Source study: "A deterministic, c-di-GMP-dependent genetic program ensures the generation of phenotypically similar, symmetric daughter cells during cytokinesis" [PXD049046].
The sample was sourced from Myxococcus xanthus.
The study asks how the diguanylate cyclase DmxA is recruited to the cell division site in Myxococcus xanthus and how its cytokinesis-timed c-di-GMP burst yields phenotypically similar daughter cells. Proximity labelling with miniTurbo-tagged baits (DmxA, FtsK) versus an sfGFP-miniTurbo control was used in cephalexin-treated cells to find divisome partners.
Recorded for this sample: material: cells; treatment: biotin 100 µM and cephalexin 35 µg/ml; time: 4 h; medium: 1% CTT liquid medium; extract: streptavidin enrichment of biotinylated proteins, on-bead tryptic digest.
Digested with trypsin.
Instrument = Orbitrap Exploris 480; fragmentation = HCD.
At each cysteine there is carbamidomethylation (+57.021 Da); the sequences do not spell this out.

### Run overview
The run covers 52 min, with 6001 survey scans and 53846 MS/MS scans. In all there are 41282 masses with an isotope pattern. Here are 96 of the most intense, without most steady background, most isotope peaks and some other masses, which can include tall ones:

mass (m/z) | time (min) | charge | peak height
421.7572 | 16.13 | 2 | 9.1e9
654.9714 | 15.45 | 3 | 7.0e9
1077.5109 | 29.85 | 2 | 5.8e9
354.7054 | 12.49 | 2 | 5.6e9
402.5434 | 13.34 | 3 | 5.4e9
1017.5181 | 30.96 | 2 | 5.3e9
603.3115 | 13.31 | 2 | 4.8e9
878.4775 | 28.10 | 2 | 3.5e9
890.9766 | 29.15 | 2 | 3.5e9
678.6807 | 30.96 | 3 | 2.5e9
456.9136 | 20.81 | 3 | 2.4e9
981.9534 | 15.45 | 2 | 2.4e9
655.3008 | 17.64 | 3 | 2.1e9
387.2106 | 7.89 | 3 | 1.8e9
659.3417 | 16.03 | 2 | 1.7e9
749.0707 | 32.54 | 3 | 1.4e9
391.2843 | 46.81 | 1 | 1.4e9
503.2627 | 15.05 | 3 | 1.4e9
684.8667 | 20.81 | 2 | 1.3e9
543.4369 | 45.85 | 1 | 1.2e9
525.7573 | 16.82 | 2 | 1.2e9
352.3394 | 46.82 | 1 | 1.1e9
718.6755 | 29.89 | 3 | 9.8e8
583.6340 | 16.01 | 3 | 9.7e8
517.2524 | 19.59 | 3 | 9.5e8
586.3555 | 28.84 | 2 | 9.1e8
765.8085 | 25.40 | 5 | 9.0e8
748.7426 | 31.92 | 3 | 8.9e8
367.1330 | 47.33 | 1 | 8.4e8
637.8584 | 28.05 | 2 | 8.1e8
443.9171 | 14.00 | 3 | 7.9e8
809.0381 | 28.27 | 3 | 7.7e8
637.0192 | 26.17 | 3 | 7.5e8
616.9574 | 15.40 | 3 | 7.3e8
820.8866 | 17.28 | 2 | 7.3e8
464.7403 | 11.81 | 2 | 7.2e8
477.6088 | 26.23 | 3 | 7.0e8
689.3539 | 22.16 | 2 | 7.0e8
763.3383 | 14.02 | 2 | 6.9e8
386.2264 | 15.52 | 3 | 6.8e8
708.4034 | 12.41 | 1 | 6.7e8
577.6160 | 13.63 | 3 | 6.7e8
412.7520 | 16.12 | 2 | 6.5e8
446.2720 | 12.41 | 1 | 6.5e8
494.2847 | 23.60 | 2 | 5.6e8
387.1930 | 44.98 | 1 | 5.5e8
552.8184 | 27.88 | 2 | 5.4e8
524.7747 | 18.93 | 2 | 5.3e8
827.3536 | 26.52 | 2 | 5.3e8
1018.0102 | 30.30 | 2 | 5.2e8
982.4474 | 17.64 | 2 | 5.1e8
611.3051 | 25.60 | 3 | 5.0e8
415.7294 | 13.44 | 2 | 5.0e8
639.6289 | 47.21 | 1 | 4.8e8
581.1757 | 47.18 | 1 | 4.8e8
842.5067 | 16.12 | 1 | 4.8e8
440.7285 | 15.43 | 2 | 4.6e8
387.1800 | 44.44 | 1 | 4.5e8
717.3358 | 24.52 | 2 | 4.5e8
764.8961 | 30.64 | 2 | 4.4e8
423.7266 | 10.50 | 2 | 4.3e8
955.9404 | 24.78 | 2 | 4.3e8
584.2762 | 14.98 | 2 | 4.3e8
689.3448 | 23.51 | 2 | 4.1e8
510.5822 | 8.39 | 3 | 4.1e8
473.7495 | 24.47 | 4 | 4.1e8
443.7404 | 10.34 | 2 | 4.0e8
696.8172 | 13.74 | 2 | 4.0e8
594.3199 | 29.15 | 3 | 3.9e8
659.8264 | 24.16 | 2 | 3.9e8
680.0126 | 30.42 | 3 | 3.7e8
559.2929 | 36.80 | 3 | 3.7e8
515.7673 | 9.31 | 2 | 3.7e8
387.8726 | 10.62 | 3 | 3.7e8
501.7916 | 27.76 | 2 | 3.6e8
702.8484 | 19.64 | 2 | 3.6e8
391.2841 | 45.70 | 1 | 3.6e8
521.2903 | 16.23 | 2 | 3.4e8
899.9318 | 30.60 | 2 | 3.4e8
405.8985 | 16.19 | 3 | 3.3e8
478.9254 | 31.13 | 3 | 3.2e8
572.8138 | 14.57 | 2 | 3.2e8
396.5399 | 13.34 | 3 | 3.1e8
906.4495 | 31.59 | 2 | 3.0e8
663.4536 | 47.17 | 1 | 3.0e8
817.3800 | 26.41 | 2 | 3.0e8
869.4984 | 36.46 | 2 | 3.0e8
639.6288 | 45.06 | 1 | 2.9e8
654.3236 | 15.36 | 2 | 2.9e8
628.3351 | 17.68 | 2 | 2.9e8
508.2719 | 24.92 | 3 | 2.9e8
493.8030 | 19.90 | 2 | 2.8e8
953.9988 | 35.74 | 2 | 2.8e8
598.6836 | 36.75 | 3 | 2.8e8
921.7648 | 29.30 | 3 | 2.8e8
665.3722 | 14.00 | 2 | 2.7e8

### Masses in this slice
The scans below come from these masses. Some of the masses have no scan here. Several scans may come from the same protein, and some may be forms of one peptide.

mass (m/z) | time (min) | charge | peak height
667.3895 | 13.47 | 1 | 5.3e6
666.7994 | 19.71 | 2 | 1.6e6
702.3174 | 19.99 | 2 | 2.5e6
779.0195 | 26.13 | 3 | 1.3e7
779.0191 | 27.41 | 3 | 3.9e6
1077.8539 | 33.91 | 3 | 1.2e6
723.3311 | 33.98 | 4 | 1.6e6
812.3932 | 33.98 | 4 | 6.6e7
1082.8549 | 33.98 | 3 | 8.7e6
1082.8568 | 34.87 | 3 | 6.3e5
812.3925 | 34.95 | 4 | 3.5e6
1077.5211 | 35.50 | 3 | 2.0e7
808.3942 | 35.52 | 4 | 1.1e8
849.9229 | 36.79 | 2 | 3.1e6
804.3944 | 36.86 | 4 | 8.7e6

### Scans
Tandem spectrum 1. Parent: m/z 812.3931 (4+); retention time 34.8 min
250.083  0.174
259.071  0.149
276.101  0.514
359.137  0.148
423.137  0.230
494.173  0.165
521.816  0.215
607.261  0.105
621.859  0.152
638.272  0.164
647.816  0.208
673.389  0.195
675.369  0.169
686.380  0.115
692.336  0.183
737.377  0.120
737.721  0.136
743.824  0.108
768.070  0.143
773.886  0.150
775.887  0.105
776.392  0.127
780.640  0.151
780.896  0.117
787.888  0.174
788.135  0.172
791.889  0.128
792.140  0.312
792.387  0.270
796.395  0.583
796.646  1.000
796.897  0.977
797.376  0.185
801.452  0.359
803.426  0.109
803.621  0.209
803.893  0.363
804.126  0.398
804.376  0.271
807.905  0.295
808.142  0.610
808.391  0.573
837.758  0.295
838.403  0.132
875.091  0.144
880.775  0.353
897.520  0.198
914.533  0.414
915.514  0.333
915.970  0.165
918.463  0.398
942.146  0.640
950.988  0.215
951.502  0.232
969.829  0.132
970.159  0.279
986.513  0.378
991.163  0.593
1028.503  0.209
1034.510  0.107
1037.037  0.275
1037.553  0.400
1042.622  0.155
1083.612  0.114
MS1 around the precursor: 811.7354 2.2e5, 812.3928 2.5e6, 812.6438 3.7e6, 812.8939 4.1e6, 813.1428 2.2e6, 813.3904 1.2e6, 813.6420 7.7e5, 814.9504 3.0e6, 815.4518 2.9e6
Leading candidate: M(ox)QM(ox)ALESVDHTAASIEEEAEKIQANELVK (0.99)
From: PspA/IM30 family protein (HNV28_16250, A0A7Y4HL97)
Explained peaks:
b_2-NH3 259.071
b_2 276.101
b_3-CH4SO 359.137
b_3 423.137
b_4 494.173
y_9^2 521.816
b_5 607.261
y_11^2 621.859
b_11^2 638.272
y_6 673.389
y_12^2 686.380
y_20^3 737.377
b_14-H2O^2 743.824
parent-CH4SO^4 796.395
parent-CH4SO^4 iso1 796.646
parent-CH4SO^4 iso2 796.897
y_7 801.452
parent-H2O^4 807.905
parent-NH3^4 808.142
parent-NH3^4 iso1 808.391
y_23^3 837.758
y_24^3 880.775
y_8-NH3 897.520
y_8 914.533
y_25^3 918.463
y_26^3 942.146
y_17^2 950.988
y_18^2 986.513
y_27^3 991.163
y_19^2 1037.037
y_9 1042.622

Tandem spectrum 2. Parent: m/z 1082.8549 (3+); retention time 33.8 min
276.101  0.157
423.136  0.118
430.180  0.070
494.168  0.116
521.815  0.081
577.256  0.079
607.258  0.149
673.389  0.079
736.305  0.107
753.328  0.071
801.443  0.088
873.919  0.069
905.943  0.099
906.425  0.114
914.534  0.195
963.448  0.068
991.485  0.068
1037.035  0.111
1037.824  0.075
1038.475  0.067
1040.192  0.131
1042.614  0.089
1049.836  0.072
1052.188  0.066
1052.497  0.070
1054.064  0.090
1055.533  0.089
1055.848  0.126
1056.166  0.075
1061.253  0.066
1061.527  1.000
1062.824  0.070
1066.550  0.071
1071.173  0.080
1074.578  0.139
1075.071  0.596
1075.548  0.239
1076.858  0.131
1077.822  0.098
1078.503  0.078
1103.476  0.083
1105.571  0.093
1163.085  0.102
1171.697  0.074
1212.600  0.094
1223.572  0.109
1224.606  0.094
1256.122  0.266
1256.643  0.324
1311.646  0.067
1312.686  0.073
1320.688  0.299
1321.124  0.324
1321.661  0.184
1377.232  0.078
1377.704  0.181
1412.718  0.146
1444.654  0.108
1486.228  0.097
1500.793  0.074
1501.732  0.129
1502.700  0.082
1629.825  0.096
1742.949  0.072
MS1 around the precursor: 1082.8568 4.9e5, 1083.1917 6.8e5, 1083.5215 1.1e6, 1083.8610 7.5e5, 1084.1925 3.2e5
The same neutral mass as scan 1, at another charge. The peaks in common include that scan's b_4, b_5, y_6, y_7, y_8, y_9, y_9^2 and y_19^2.
Leading candidate: M(ox)QM(ox)ALESVDHTAASIEEEAEKIQANELVK (0.99)
From: PspA/IM30 family protein (HNV28_16250, A0A7Y4HL97)
Explained peaks:
b_2 276.101
b_3 423.136
b_4 494.168
y_9^2 521.815
b_5 607.258
y_6 673.389
b_6 736.305
y_7 801.443
y_8 914.534
y_19^2 1037.035
y_9 1042.614
parent-CH4SO^3 1061.527
parent-H2O^3 1076.858
y_20^2 1105.571
y_21^2 1163.085
y_22^2 1212.600
b_22^2 1223.572
y_23^2 1256.122
y_24-H2O^2 1311.646
y_26^2 1412.718
b_26^2 1444.654
y_27^2 1486.228
y_13 1500.793
y_14 1629.825
y_15 1742.949

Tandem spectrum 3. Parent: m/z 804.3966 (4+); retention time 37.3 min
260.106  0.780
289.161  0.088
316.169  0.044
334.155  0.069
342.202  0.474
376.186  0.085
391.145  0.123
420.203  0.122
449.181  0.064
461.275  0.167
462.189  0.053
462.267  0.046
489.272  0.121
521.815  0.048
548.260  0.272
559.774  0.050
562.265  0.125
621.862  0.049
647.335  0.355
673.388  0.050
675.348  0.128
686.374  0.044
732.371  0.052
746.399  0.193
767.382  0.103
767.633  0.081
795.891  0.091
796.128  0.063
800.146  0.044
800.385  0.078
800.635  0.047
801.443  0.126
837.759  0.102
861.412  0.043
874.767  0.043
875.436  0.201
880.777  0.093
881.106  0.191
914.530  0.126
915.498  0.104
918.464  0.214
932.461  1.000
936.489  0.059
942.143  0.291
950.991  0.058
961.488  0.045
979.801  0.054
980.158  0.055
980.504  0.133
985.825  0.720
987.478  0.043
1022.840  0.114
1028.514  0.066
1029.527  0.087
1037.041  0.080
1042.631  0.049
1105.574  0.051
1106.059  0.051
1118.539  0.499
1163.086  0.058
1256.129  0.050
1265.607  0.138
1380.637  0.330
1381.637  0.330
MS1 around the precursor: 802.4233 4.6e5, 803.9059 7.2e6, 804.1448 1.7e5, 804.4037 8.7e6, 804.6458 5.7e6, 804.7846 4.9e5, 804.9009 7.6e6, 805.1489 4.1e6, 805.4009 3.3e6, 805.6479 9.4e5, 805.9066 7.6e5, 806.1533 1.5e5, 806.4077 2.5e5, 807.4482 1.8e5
Against scan 2, the neutral mass is about 31.99 Da lighter. Shared peaks include that scan's y_7, y_8, y_9, y_9^2, y_19^2, y_20^2, y_21^2 and y_23^2. Shifted by that mass: that scan's b_3 to 391.145, b_4 to 462.189.
Leading candidate: MQMALESVDHTAASIEEEAEKIQANELVK (0.99)
From: PspA/IM30 family protein (HNV28_16250, A0A7Y4HL97)
Explained peaks:
b_2 260.106
internal-MAL 316.169
b_3 391.145
b_4 462.189
y_9^2 521.815
y_11^2 621.862
y_6 673.388
y_12^2 686.374
parent-NH3^4 800.146
y_7 801.443
y_23^3 837.759
y_24^3 880.777
y_24^3 iso1 881.106
y_8 914.530
y_25^3 918.464
y_26^3 942.143
y_17^2 950.991
y_27^3 985.825
y_28^3 1028.514
y_19^2 1037.041
y_9 1042.631
y_20^2 1105.574
y_21^2 1163.086
y_23^2 1256.129
Probably mixed in: ILDFWGEVVQMNR [z=2] - y_2 289.161, b_3 342.202, y_3 420.203, b_4 489.272, y_4 548.260, b_5 675.348, b_6 732.371, y_6 746.399, b_7 861.412, y_7 875.436, y_8 932.461, y_9 1118.539, y_10 1265.607, y_11 1380.637

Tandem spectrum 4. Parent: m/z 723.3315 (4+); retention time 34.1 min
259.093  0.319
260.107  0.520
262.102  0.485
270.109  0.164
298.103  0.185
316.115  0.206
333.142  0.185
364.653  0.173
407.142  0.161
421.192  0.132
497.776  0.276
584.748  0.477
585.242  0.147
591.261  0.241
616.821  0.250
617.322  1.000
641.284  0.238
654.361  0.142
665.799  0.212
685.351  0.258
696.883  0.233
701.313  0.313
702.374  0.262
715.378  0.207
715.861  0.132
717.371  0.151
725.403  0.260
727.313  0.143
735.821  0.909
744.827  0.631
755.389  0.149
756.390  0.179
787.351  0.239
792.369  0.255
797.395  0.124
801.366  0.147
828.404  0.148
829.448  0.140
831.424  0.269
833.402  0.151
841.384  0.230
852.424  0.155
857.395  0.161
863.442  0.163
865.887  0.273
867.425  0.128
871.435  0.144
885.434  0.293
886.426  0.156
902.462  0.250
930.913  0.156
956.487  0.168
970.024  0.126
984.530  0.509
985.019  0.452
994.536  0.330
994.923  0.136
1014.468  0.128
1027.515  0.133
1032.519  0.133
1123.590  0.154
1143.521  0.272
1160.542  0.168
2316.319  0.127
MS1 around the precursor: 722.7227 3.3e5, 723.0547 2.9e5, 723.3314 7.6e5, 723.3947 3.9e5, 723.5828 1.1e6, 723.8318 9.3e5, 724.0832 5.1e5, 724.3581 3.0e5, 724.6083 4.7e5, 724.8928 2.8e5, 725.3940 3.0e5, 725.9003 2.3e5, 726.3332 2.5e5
Leading candidate: MQM(ox)ALESVDHTAASIEEEAEKIQANE (0.98)
From: PspA/IM30 family protein (HNV28_16250, A0A7Y4HL97)
Explained peaks:
internal-EE 259.093
b_2 260.107
y_2 262.102
y_3-NH3 316.115
y_3 333.142
b_3 407.142
b_5 591.261
b_12^2 665.799
y_6-NH3 685.351
b_13^2 701.313
y_6 702.374
b_14-H2O^2 735.821
b_14^2 744.827
b_15-H2O^2 792.369
b_15^2 801.366
y_7 831.424
b_16^2 865.887
y_8-NH3 885.434
y_8 902.462
b_18^2 994.923
y_9-NH3 1014.468
y_10-NH3 1143.521
y_10 1160.542

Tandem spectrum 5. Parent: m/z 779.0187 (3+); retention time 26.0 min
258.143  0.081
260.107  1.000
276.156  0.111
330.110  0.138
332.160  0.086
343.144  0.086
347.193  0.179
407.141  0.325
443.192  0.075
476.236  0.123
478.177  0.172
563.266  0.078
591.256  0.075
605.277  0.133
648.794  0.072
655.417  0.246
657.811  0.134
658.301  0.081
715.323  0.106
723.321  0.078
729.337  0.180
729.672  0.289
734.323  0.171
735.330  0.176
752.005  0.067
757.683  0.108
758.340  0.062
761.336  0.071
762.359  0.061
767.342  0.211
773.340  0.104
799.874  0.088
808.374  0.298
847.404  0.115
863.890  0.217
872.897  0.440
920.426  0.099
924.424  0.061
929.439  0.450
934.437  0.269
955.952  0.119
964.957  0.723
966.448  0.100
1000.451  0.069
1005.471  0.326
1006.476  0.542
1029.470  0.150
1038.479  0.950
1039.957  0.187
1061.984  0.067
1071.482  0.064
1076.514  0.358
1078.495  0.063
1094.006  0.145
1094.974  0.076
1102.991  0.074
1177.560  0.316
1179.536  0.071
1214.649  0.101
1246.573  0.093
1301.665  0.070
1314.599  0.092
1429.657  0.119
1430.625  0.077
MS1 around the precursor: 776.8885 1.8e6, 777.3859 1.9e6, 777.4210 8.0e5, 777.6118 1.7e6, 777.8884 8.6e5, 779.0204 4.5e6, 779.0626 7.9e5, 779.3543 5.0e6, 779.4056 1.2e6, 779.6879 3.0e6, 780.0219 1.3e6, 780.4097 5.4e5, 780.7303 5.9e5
Against scan 4, this peptide measures about 555.26 Da lighter. Shared peaks include that scan's b_2, b_3 and b_5. Shifted by that mass: that scan's y_7 to 276.156 (y_2 here), y_8 to 347.193 (y_3 here), y_10 to 605.277 (y_5 here).
Leading candidate: MQM(ox)ALESVDHTAASIEEEAEK (0.99)
From: PspA/IM30 family protein (HNV28_16250, A0A7Y4HL97)
Explained peaks:
y_2-H2O 258.143
b_2 260.107
y_2 276.156
b_3-CH4SO 343.144
y_3 347.193
b_3 407.141
y_4 476.236
b_4 478.177
a_5 563.266
b_5 591.256
y_5 605.277
y_12^2 657.811
y_13^2 715.323
y_6 734.323
parent-CH4SO^3 757.683
parent-NH3^3 773.340
y_15^2 808.374
y_7 847.404
y_16-H2O^2 863.890
y_16^2 872.897
y_17-H2O^2 920.426
y_17^2 929.439
y_8 934.437
y_18-H2O^2 955.952
y_18^2 964.957
y_9 1005.471
y_19-CH4SO^2 1006.476
y_19-H2O^2 1029.470
y_19^2 1038.479
y_10 1076.514
b_20^2 1094.974
y_11 1177.560
y_13 1429.657

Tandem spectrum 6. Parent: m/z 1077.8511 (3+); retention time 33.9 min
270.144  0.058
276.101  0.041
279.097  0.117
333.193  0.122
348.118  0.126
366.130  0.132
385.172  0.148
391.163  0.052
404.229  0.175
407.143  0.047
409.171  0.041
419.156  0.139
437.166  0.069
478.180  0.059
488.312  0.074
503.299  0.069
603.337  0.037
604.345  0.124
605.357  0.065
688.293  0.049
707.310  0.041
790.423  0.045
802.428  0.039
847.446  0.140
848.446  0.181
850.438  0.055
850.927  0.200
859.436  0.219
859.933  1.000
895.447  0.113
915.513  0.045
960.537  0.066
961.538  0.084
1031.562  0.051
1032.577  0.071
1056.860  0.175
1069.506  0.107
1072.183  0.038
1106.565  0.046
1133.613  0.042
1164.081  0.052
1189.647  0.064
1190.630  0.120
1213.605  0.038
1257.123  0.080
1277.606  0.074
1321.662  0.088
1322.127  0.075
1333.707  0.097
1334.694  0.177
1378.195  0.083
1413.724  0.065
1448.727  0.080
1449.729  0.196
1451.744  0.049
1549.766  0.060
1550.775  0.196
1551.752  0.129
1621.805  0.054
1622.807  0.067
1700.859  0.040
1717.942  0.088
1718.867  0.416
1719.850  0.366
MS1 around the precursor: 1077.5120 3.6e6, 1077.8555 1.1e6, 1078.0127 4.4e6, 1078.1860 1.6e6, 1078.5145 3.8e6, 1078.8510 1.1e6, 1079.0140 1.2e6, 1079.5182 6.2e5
Leading candidate: M(ox)QMALESVDHTAASIEEEAEKIQAN(deam)ELVK (0.55) / MQM(ox)ALESVDHTAASIEEEAEKIQAN(deam)ELVK (0.15)
Same sequence; the site is what is uncertain.
From: PspA/IM30 family protein (HNV28_16250, A0A7Y4HL97), if the peptide is right
Explained peaks under the best match:
b_2 276.101
b_3 407.143
b_4 478.180
y_4 488.312
y_5 603.337
y_7 802.428
y_8 915.513
parent-NH3^3 1072.183

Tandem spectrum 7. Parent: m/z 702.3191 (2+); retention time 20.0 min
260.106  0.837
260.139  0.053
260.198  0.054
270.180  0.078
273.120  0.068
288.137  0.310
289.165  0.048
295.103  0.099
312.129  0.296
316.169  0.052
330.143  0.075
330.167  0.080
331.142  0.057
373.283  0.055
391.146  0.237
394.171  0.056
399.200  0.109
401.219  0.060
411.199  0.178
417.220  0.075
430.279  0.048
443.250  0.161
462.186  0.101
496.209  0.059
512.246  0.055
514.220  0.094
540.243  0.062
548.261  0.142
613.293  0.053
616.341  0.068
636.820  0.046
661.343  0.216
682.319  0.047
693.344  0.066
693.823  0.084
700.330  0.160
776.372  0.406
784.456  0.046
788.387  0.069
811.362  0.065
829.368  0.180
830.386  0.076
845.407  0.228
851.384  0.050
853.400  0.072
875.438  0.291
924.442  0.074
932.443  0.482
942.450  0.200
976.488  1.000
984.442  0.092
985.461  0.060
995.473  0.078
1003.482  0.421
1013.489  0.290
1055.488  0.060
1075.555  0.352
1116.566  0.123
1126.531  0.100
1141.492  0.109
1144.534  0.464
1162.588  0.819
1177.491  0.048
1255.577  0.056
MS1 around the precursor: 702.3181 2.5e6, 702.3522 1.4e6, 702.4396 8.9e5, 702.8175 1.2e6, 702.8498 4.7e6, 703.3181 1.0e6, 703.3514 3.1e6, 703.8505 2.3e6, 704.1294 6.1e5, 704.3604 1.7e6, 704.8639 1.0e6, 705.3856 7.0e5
Against scan 3, the neutral mass is about 1810.93 Da lighter. Recurring here: that scan's b_2, b_3 and b_4.
Leading candidate: MQMALESVDHTAA (0.99)
From: PspA/IM30 family protein (HNV28_16250, A0A7Y4HL97)
Explained peaks:
b_2 260.106
internal-MAL 316.169
internal-LES 330.167
internal-QMA 331.142
b_3 391.146
y_4 399.200
b_4 462.186
y_5-H2O 496.209
y_5 514.220
y_6 613.293
y_7-H2O 682.319
y_7 700.330
y_8-H2O 811.362
y_8 829.368
y_9-H2O 924.442
y_9 942.450
y_10-H2O 995.473
y_10 1013.489
y_11-H2O 1126.531
y_11 1144.534
y_12-NH3 1255.577

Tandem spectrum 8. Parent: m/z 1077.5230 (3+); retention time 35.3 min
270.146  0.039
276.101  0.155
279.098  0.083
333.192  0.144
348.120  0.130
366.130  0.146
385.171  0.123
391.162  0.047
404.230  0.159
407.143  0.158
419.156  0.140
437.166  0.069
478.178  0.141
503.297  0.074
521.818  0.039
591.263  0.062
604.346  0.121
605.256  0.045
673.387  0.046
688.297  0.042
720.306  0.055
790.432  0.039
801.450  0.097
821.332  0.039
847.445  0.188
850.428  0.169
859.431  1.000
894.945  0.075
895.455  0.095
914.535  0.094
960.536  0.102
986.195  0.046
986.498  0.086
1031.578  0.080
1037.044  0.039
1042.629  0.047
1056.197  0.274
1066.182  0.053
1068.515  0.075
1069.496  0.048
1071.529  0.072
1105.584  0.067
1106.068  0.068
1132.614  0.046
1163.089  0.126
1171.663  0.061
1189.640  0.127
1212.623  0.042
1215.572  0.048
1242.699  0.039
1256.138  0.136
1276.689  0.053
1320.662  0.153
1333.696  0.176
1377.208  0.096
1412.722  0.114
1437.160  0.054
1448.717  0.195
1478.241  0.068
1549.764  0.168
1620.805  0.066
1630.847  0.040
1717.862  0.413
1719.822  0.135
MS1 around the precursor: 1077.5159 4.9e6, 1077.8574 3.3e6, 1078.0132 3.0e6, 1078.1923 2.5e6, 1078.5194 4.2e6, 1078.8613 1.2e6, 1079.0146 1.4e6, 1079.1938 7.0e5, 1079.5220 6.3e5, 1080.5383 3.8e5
Against scan 2, the neutral mass is about 16.00 Da lighter. The peaks in common include scan 2's y_9, y_9^2, y_19^2, y_20^2, y_21^2, y_22^2, y_23^2 and y_26^2. Shifted by that mass, divided by the ion's charge: scan 2's b_3 to 407.143, b_4 to 478.178, b_5 to 591.263, b_6 to 720.306, b_22^2 to 1215.572.
Leading candidate: M(ox)QMALESVDHTAASIEEEAEKIQANELVK (0.98)
From: PspA/IM30 family protein (HNV28_16250, A0A7Y4HL97)
Explained peaks:
b_2 276.101
b_3 407.143
b_4 478.178
y_9^2 521.818
b_5 591.263
y_6 673.387
b_6 720.306
y_7 801.450
y_8 914.535
y_19^2 1037.044
y_9 1042.629
parent-CH4SO^3 1056.197
parent-H2O^3 1071.529
y_20^2 1105.584
y_21^2 1163.089
y_10 1171.663
y_22^2 1212.623
b_22^2 1215.572
y_11 1242.699
y_23^2 1256.138
y_24^2 1320.662
y_25^2 1377.208
y_26^2 1412.722
y_27^2 1478.241
Probably mixed in: YDSAPATDGSGTALGWTVAWK [z=2] - b_2 279.098, y_2 333.192, b_3 366.130, y_3 404.230, b_4 437.166, y_4 503.297, y_5 604.346, b_6 605.256, y_6 790.432, b_8 821.332, y_7 847.445, y_8 960.536, y_9 1031.578, y_10 1132.614, y_11 1189.640, y_13 1333.696, y_14 1448.717, y_15 1549.764, y_16 1620.805, y_17 1717.862

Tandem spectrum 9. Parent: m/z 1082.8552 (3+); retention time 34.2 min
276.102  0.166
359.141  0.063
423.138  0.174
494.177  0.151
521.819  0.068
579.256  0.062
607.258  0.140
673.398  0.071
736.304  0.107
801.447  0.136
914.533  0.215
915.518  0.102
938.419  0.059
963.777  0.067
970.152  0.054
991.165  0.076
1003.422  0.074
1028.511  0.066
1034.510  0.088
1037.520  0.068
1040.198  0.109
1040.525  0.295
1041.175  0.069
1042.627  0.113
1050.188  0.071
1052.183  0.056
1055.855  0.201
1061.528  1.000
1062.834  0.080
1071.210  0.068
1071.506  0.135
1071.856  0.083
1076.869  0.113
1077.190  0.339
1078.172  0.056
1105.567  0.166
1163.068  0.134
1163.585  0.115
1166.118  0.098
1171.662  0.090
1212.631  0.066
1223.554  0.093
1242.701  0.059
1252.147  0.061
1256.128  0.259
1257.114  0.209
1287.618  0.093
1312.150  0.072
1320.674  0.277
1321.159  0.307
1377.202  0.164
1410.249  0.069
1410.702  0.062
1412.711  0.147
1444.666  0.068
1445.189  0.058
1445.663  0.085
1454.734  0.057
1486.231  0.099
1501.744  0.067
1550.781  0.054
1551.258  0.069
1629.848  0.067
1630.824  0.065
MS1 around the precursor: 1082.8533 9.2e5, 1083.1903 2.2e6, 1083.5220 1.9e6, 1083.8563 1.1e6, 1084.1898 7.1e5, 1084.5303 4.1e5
Same neutral mass as scan 1, at another charge. The peaks in common include scan 1's b_4, b_5, y_6, y_7, y_8, y_9, y_9^2 and y_27^3.
Leading candidate: M(ox)QM(ox)ALESVDHTAASIEEEAEKIQANELVK (0.99)
From: PspA/IM30 family protein (HNV28_16250, A0A7Y4HL97)
Explained peaks:
b_2 276.102
b_3-CH4SO 359.141
b_3 423.138
b_4 494.177
y_9^2 521.819
b_5 607.258
y_6 673.398
b_6 736.304
y_7 801.447
y_8 914.533
b_17^2 938.419
y_27^3 991.165
y_19-NH3^2 1028.511
y_9 1042.627
parent-CH4SO^3 1061.528
parent-H2O^3 1076.869
parent-NH3^3 1077.190
y_20^2 1105.567
y_21^2 1163.068
y_10 1171.662
y_22^2 1212.631
b_22^2 1223.554
y_11 1242.701
y_23^2 1256.128
y_24-NH3^2 1312.150
y_24^2 1320.674
y_25^2 1377.202
y_26^2 1412.711
b_26^2 1444.666
y_27^2 1486.231
y_14 1629.848

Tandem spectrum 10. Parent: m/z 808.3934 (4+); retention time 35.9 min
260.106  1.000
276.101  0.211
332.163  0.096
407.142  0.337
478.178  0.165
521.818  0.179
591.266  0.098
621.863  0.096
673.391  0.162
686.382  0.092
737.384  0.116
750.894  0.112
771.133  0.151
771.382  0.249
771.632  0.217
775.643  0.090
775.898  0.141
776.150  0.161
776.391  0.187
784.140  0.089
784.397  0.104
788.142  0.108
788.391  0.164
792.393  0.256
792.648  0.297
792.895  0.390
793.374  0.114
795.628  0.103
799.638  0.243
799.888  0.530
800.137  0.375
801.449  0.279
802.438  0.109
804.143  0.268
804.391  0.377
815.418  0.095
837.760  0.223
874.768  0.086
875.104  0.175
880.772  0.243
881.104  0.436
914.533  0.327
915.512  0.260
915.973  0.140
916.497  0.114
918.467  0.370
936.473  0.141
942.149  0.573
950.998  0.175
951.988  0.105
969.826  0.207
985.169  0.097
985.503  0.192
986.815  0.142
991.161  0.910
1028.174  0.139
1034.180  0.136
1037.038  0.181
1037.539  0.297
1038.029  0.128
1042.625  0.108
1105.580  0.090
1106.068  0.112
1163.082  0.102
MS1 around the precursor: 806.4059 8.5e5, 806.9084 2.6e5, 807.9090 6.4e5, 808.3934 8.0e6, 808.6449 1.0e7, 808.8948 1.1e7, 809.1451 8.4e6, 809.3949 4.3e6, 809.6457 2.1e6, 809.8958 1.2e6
Same neutral mass as scan 8, at another charge. A modification may sit on another residue here, which would move the fragments between the two sites. Shared peaks include scan 8's y_6, y_7, y_8, y_9, y_9^2, y_19^2, y_20^2 and y_21^2.
Leading candidate: MQM(ox)ALESVDHTAASIEEEAEKIQANELVK (0.75) / M(ox)QMALESVDHTAASIEEEAEKIQANELVK (0.20)
Same sequence; the site is what is uncertain.
From: PspA/IM30 family protein (HNV28_16250, A0A7Y4HL97)
Explained peaks under the best match:
b_2 260.106
internal-QM(ox) 276.101
internal-M(ox)AL 332.163
b_3 407.142
b_4 478.178
y_9^2 521.818
b_5 591.266
y_11^2 621.863
y_6 673.391
y_12^2 686.382
y_20^3 737.384
y_13^2 750.894
parent-CH4SO^4 792.393
parent-CH4SO^4 iso1 792.648
parent-CH4SO^4 iso2 792.895
y_7 801.449
parent-NH3^4 804.143
parent-NH3^4 iso1 804.391
y_14^2 815.418
y_23^3 837.760
y_24^3 880.772
y_24^3 iso1 881.104
y_8 914.533
y_25^3 918.467
y_26^3 942.149
y_17^2 950.998
y_27^3 991.161
y_19^2 1037.038
y_19^2 iso1 1037.539
y_9 1042.625
y_20^2 1105.580
y_21^2 1163.082

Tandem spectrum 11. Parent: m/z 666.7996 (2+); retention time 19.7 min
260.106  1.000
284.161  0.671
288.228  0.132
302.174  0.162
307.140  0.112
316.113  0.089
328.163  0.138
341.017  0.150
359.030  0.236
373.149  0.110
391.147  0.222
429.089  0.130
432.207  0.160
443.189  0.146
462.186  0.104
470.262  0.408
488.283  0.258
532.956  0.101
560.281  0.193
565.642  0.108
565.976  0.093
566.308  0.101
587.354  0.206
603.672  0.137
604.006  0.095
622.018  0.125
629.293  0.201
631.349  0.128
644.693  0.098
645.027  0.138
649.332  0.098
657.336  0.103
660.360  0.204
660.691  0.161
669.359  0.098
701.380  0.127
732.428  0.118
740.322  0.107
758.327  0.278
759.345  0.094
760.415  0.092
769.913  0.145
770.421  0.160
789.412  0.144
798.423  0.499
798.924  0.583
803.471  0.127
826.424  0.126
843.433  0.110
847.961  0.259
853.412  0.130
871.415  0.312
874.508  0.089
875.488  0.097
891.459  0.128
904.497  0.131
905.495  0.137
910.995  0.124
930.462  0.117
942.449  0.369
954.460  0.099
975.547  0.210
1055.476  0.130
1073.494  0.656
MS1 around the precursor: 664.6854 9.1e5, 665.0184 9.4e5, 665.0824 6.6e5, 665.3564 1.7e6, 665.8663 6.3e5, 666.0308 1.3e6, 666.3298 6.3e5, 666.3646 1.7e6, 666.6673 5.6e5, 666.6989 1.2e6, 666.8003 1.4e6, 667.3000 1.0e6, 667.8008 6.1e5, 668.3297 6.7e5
Relative to scan 7, this peptide measures about 71.04 Da lighter. Recurring here: that scan's b_2, b_3 and b_4. Shifted by that mass: scan 7's y_4 to 328.163 (y_3 here), y_5 to 443.189 (y_4 here), y_7 to 629.293 (y_6 here), y_8 to 758.327 (y_7 here), y_9 to 871.415 (y_8 here).
Leading candidate: MQMALESVDHTA (0.99)
From: PspA/IM30 family protein (HNV28_16250, A0A7Y4HL97)
Explained peaks:
b_2 260.106
y_3 328.163
b_3 391.147
y_4 443.189
b_4 462.186
y_6 629.293
y_7-H2O 740.322
y_7 758.327
y_8-H2O 853.412
y_8 871.415
y_9 942.449
y_10-H2O 1055.476
y_10 1073.494

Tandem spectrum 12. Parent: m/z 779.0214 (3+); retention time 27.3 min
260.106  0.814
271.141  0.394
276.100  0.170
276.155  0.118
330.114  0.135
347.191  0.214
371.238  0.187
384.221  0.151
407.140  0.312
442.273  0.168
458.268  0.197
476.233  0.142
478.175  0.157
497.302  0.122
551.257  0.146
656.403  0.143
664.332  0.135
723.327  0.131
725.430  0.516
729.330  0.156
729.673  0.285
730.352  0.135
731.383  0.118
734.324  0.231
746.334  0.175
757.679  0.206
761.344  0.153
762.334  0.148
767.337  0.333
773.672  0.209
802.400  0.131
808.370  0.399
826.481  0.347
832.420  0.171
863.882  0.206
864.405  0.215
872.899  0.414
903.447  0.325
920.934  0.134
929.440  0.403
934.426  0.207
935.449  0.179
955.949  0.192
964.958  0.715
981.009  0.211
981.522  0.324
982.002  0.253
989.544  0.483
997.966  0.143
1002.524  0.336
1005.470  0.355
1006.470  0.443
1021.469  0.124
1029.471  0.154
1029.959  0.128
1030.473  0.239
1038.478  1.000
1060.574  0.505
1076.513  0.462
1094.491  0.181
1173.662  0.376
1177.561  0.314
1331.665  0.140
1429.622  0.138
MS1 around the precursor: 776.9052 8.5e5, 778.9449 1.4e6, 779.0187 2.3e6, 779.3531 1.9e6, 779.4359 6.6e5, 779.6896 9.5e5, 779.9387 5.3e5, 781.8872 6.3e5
Same precursor as scan 5. Recurring here: that scan's y_9, y_10, y_11, y_15^2, y_16^2, y_17^2, y_18^2 and y_19^2.
Leading candidate: MQM(ox)ALESVDHTAASIEEEAEK (0.80) / M(ox)QMALESVDHTAASIEEEAEK (0.20)
Same sequence; the site is what is uncertain.
From: PspA/IM30 family protein (HNV28_16250, A0A7Y4HL97)
Explained peaks under the best match:
b_2 260.106
internal-QM(ox) 276.100
y_2 276.155
y_3 347.191
b_3 407.140
y_4 476.233
b_4 478.175
y_6 734.324
y_15^2 808.370
y_16-H2O^2 863.882
y_16^2 872.899
y_17-NH3^2 920.934
y_17^2 929.440
y_8 934.426
y_18-H2O^2 955.949
y_18^2 964.958
y_9 1005.470
y_19-CH4SO^2 1006.470
y_19-H2O^2 1029.471
y_19-NH3^2 1029.959
y_19^2 1038.478
y_10 1076.513
b_10-CH4SO 1094.491
y_11 1177.561
y_13 1429.622
Probably mixed in: AQALLAYTPGIPVSR [z=2] - b_3 271.141, b_4 384.221, y_4 458.268, y_7 725.430, y_8 826.481, y_9 989.544, y_10 1060.574, y_11 1173.662

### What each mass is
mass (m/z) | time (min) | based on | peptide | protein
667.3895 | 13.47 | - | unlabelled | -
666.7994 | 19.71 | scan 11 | MQMALESVDHTA | PspA/IM30 family protein (A0A7Y4HL97)
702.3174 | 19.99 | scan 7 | MQMALESVDHTAA | PspA/IM30 family protein (A0A7Y4HL97)
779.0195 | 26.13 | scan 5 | MQM(ox)ALESVDHTAASIEEEAEK | PspA/IM30 family protein (A0A7Y4HL97)
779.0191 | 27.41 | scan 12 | MQM(ox)ALESVDHTAASIEEEAEK (site uncertain) | PspA/IM30 family protein (A0A7Y4HL97)
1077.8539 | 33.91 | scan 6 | M(ox)QMALESVDHTAASIEEEAEKIQAN(deam)ELVK (uncertain) | PspA/IM30 family protein (A0A7Y4HL97), if the peptide is right
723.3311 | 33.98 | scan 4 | MQM(ox)ALESVDHTAASIEEEAEKIQANE | PspA/IM30 family protein (A0A7Y4HL97)
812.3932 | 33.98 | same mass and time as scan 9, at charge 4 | M(ox)QM(ox)ALESVDHTAASIEEEAEKIQANELVK | PspA/IM30 family protein (A0A7Y4HL97)
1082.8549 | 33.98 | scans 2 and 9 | M(ox)QM(ox)ALESVDHTAASIEEEAEKIQANELVK | PspA/IM30 family protein (A0A7Y4HL97)
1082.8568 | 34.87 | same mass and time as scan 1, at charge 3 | M(ox)QM(ox)ALESVDHTAASIEEEAEKIQANELVK | PspA/IM30 family protein (A0A7Y4HL97)
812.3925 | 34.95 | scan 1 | M(ox)QM(ox)ALESVDHTAASIEEEAEKIQANELVK | PspA/IM30 family protein (A0A7Y4HL97)
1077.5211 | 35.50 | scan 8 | M(ox)QMALESVDHTAASIEEEAEKIQANELVK | PspA/IM30 family protein (A0A7Y4HL97)
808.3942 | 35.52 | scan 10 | MQM(ox)ALESVDHTAASIEEEAEKIQANELVK (site uncertain) | PspA/IM30 family protein (A0A7Y4HL97)
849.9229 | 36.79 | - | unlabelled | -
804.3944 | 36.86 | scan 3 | MQMALESVDHTAASIEEEAEKIQANELVK | PspA/IM30 family protein (A0A7Y4HL97)

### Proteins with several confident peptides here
- Scans 1, 2, 3, 4, 5, 7, 8, 9, 10, 11 and 12: 5 peptides of PspA/IM30 family protein (HNV28_16250, A0A7Y4HL97). These scans cover residues 184-212 of its 245 residues. Scan 6 may belong here too.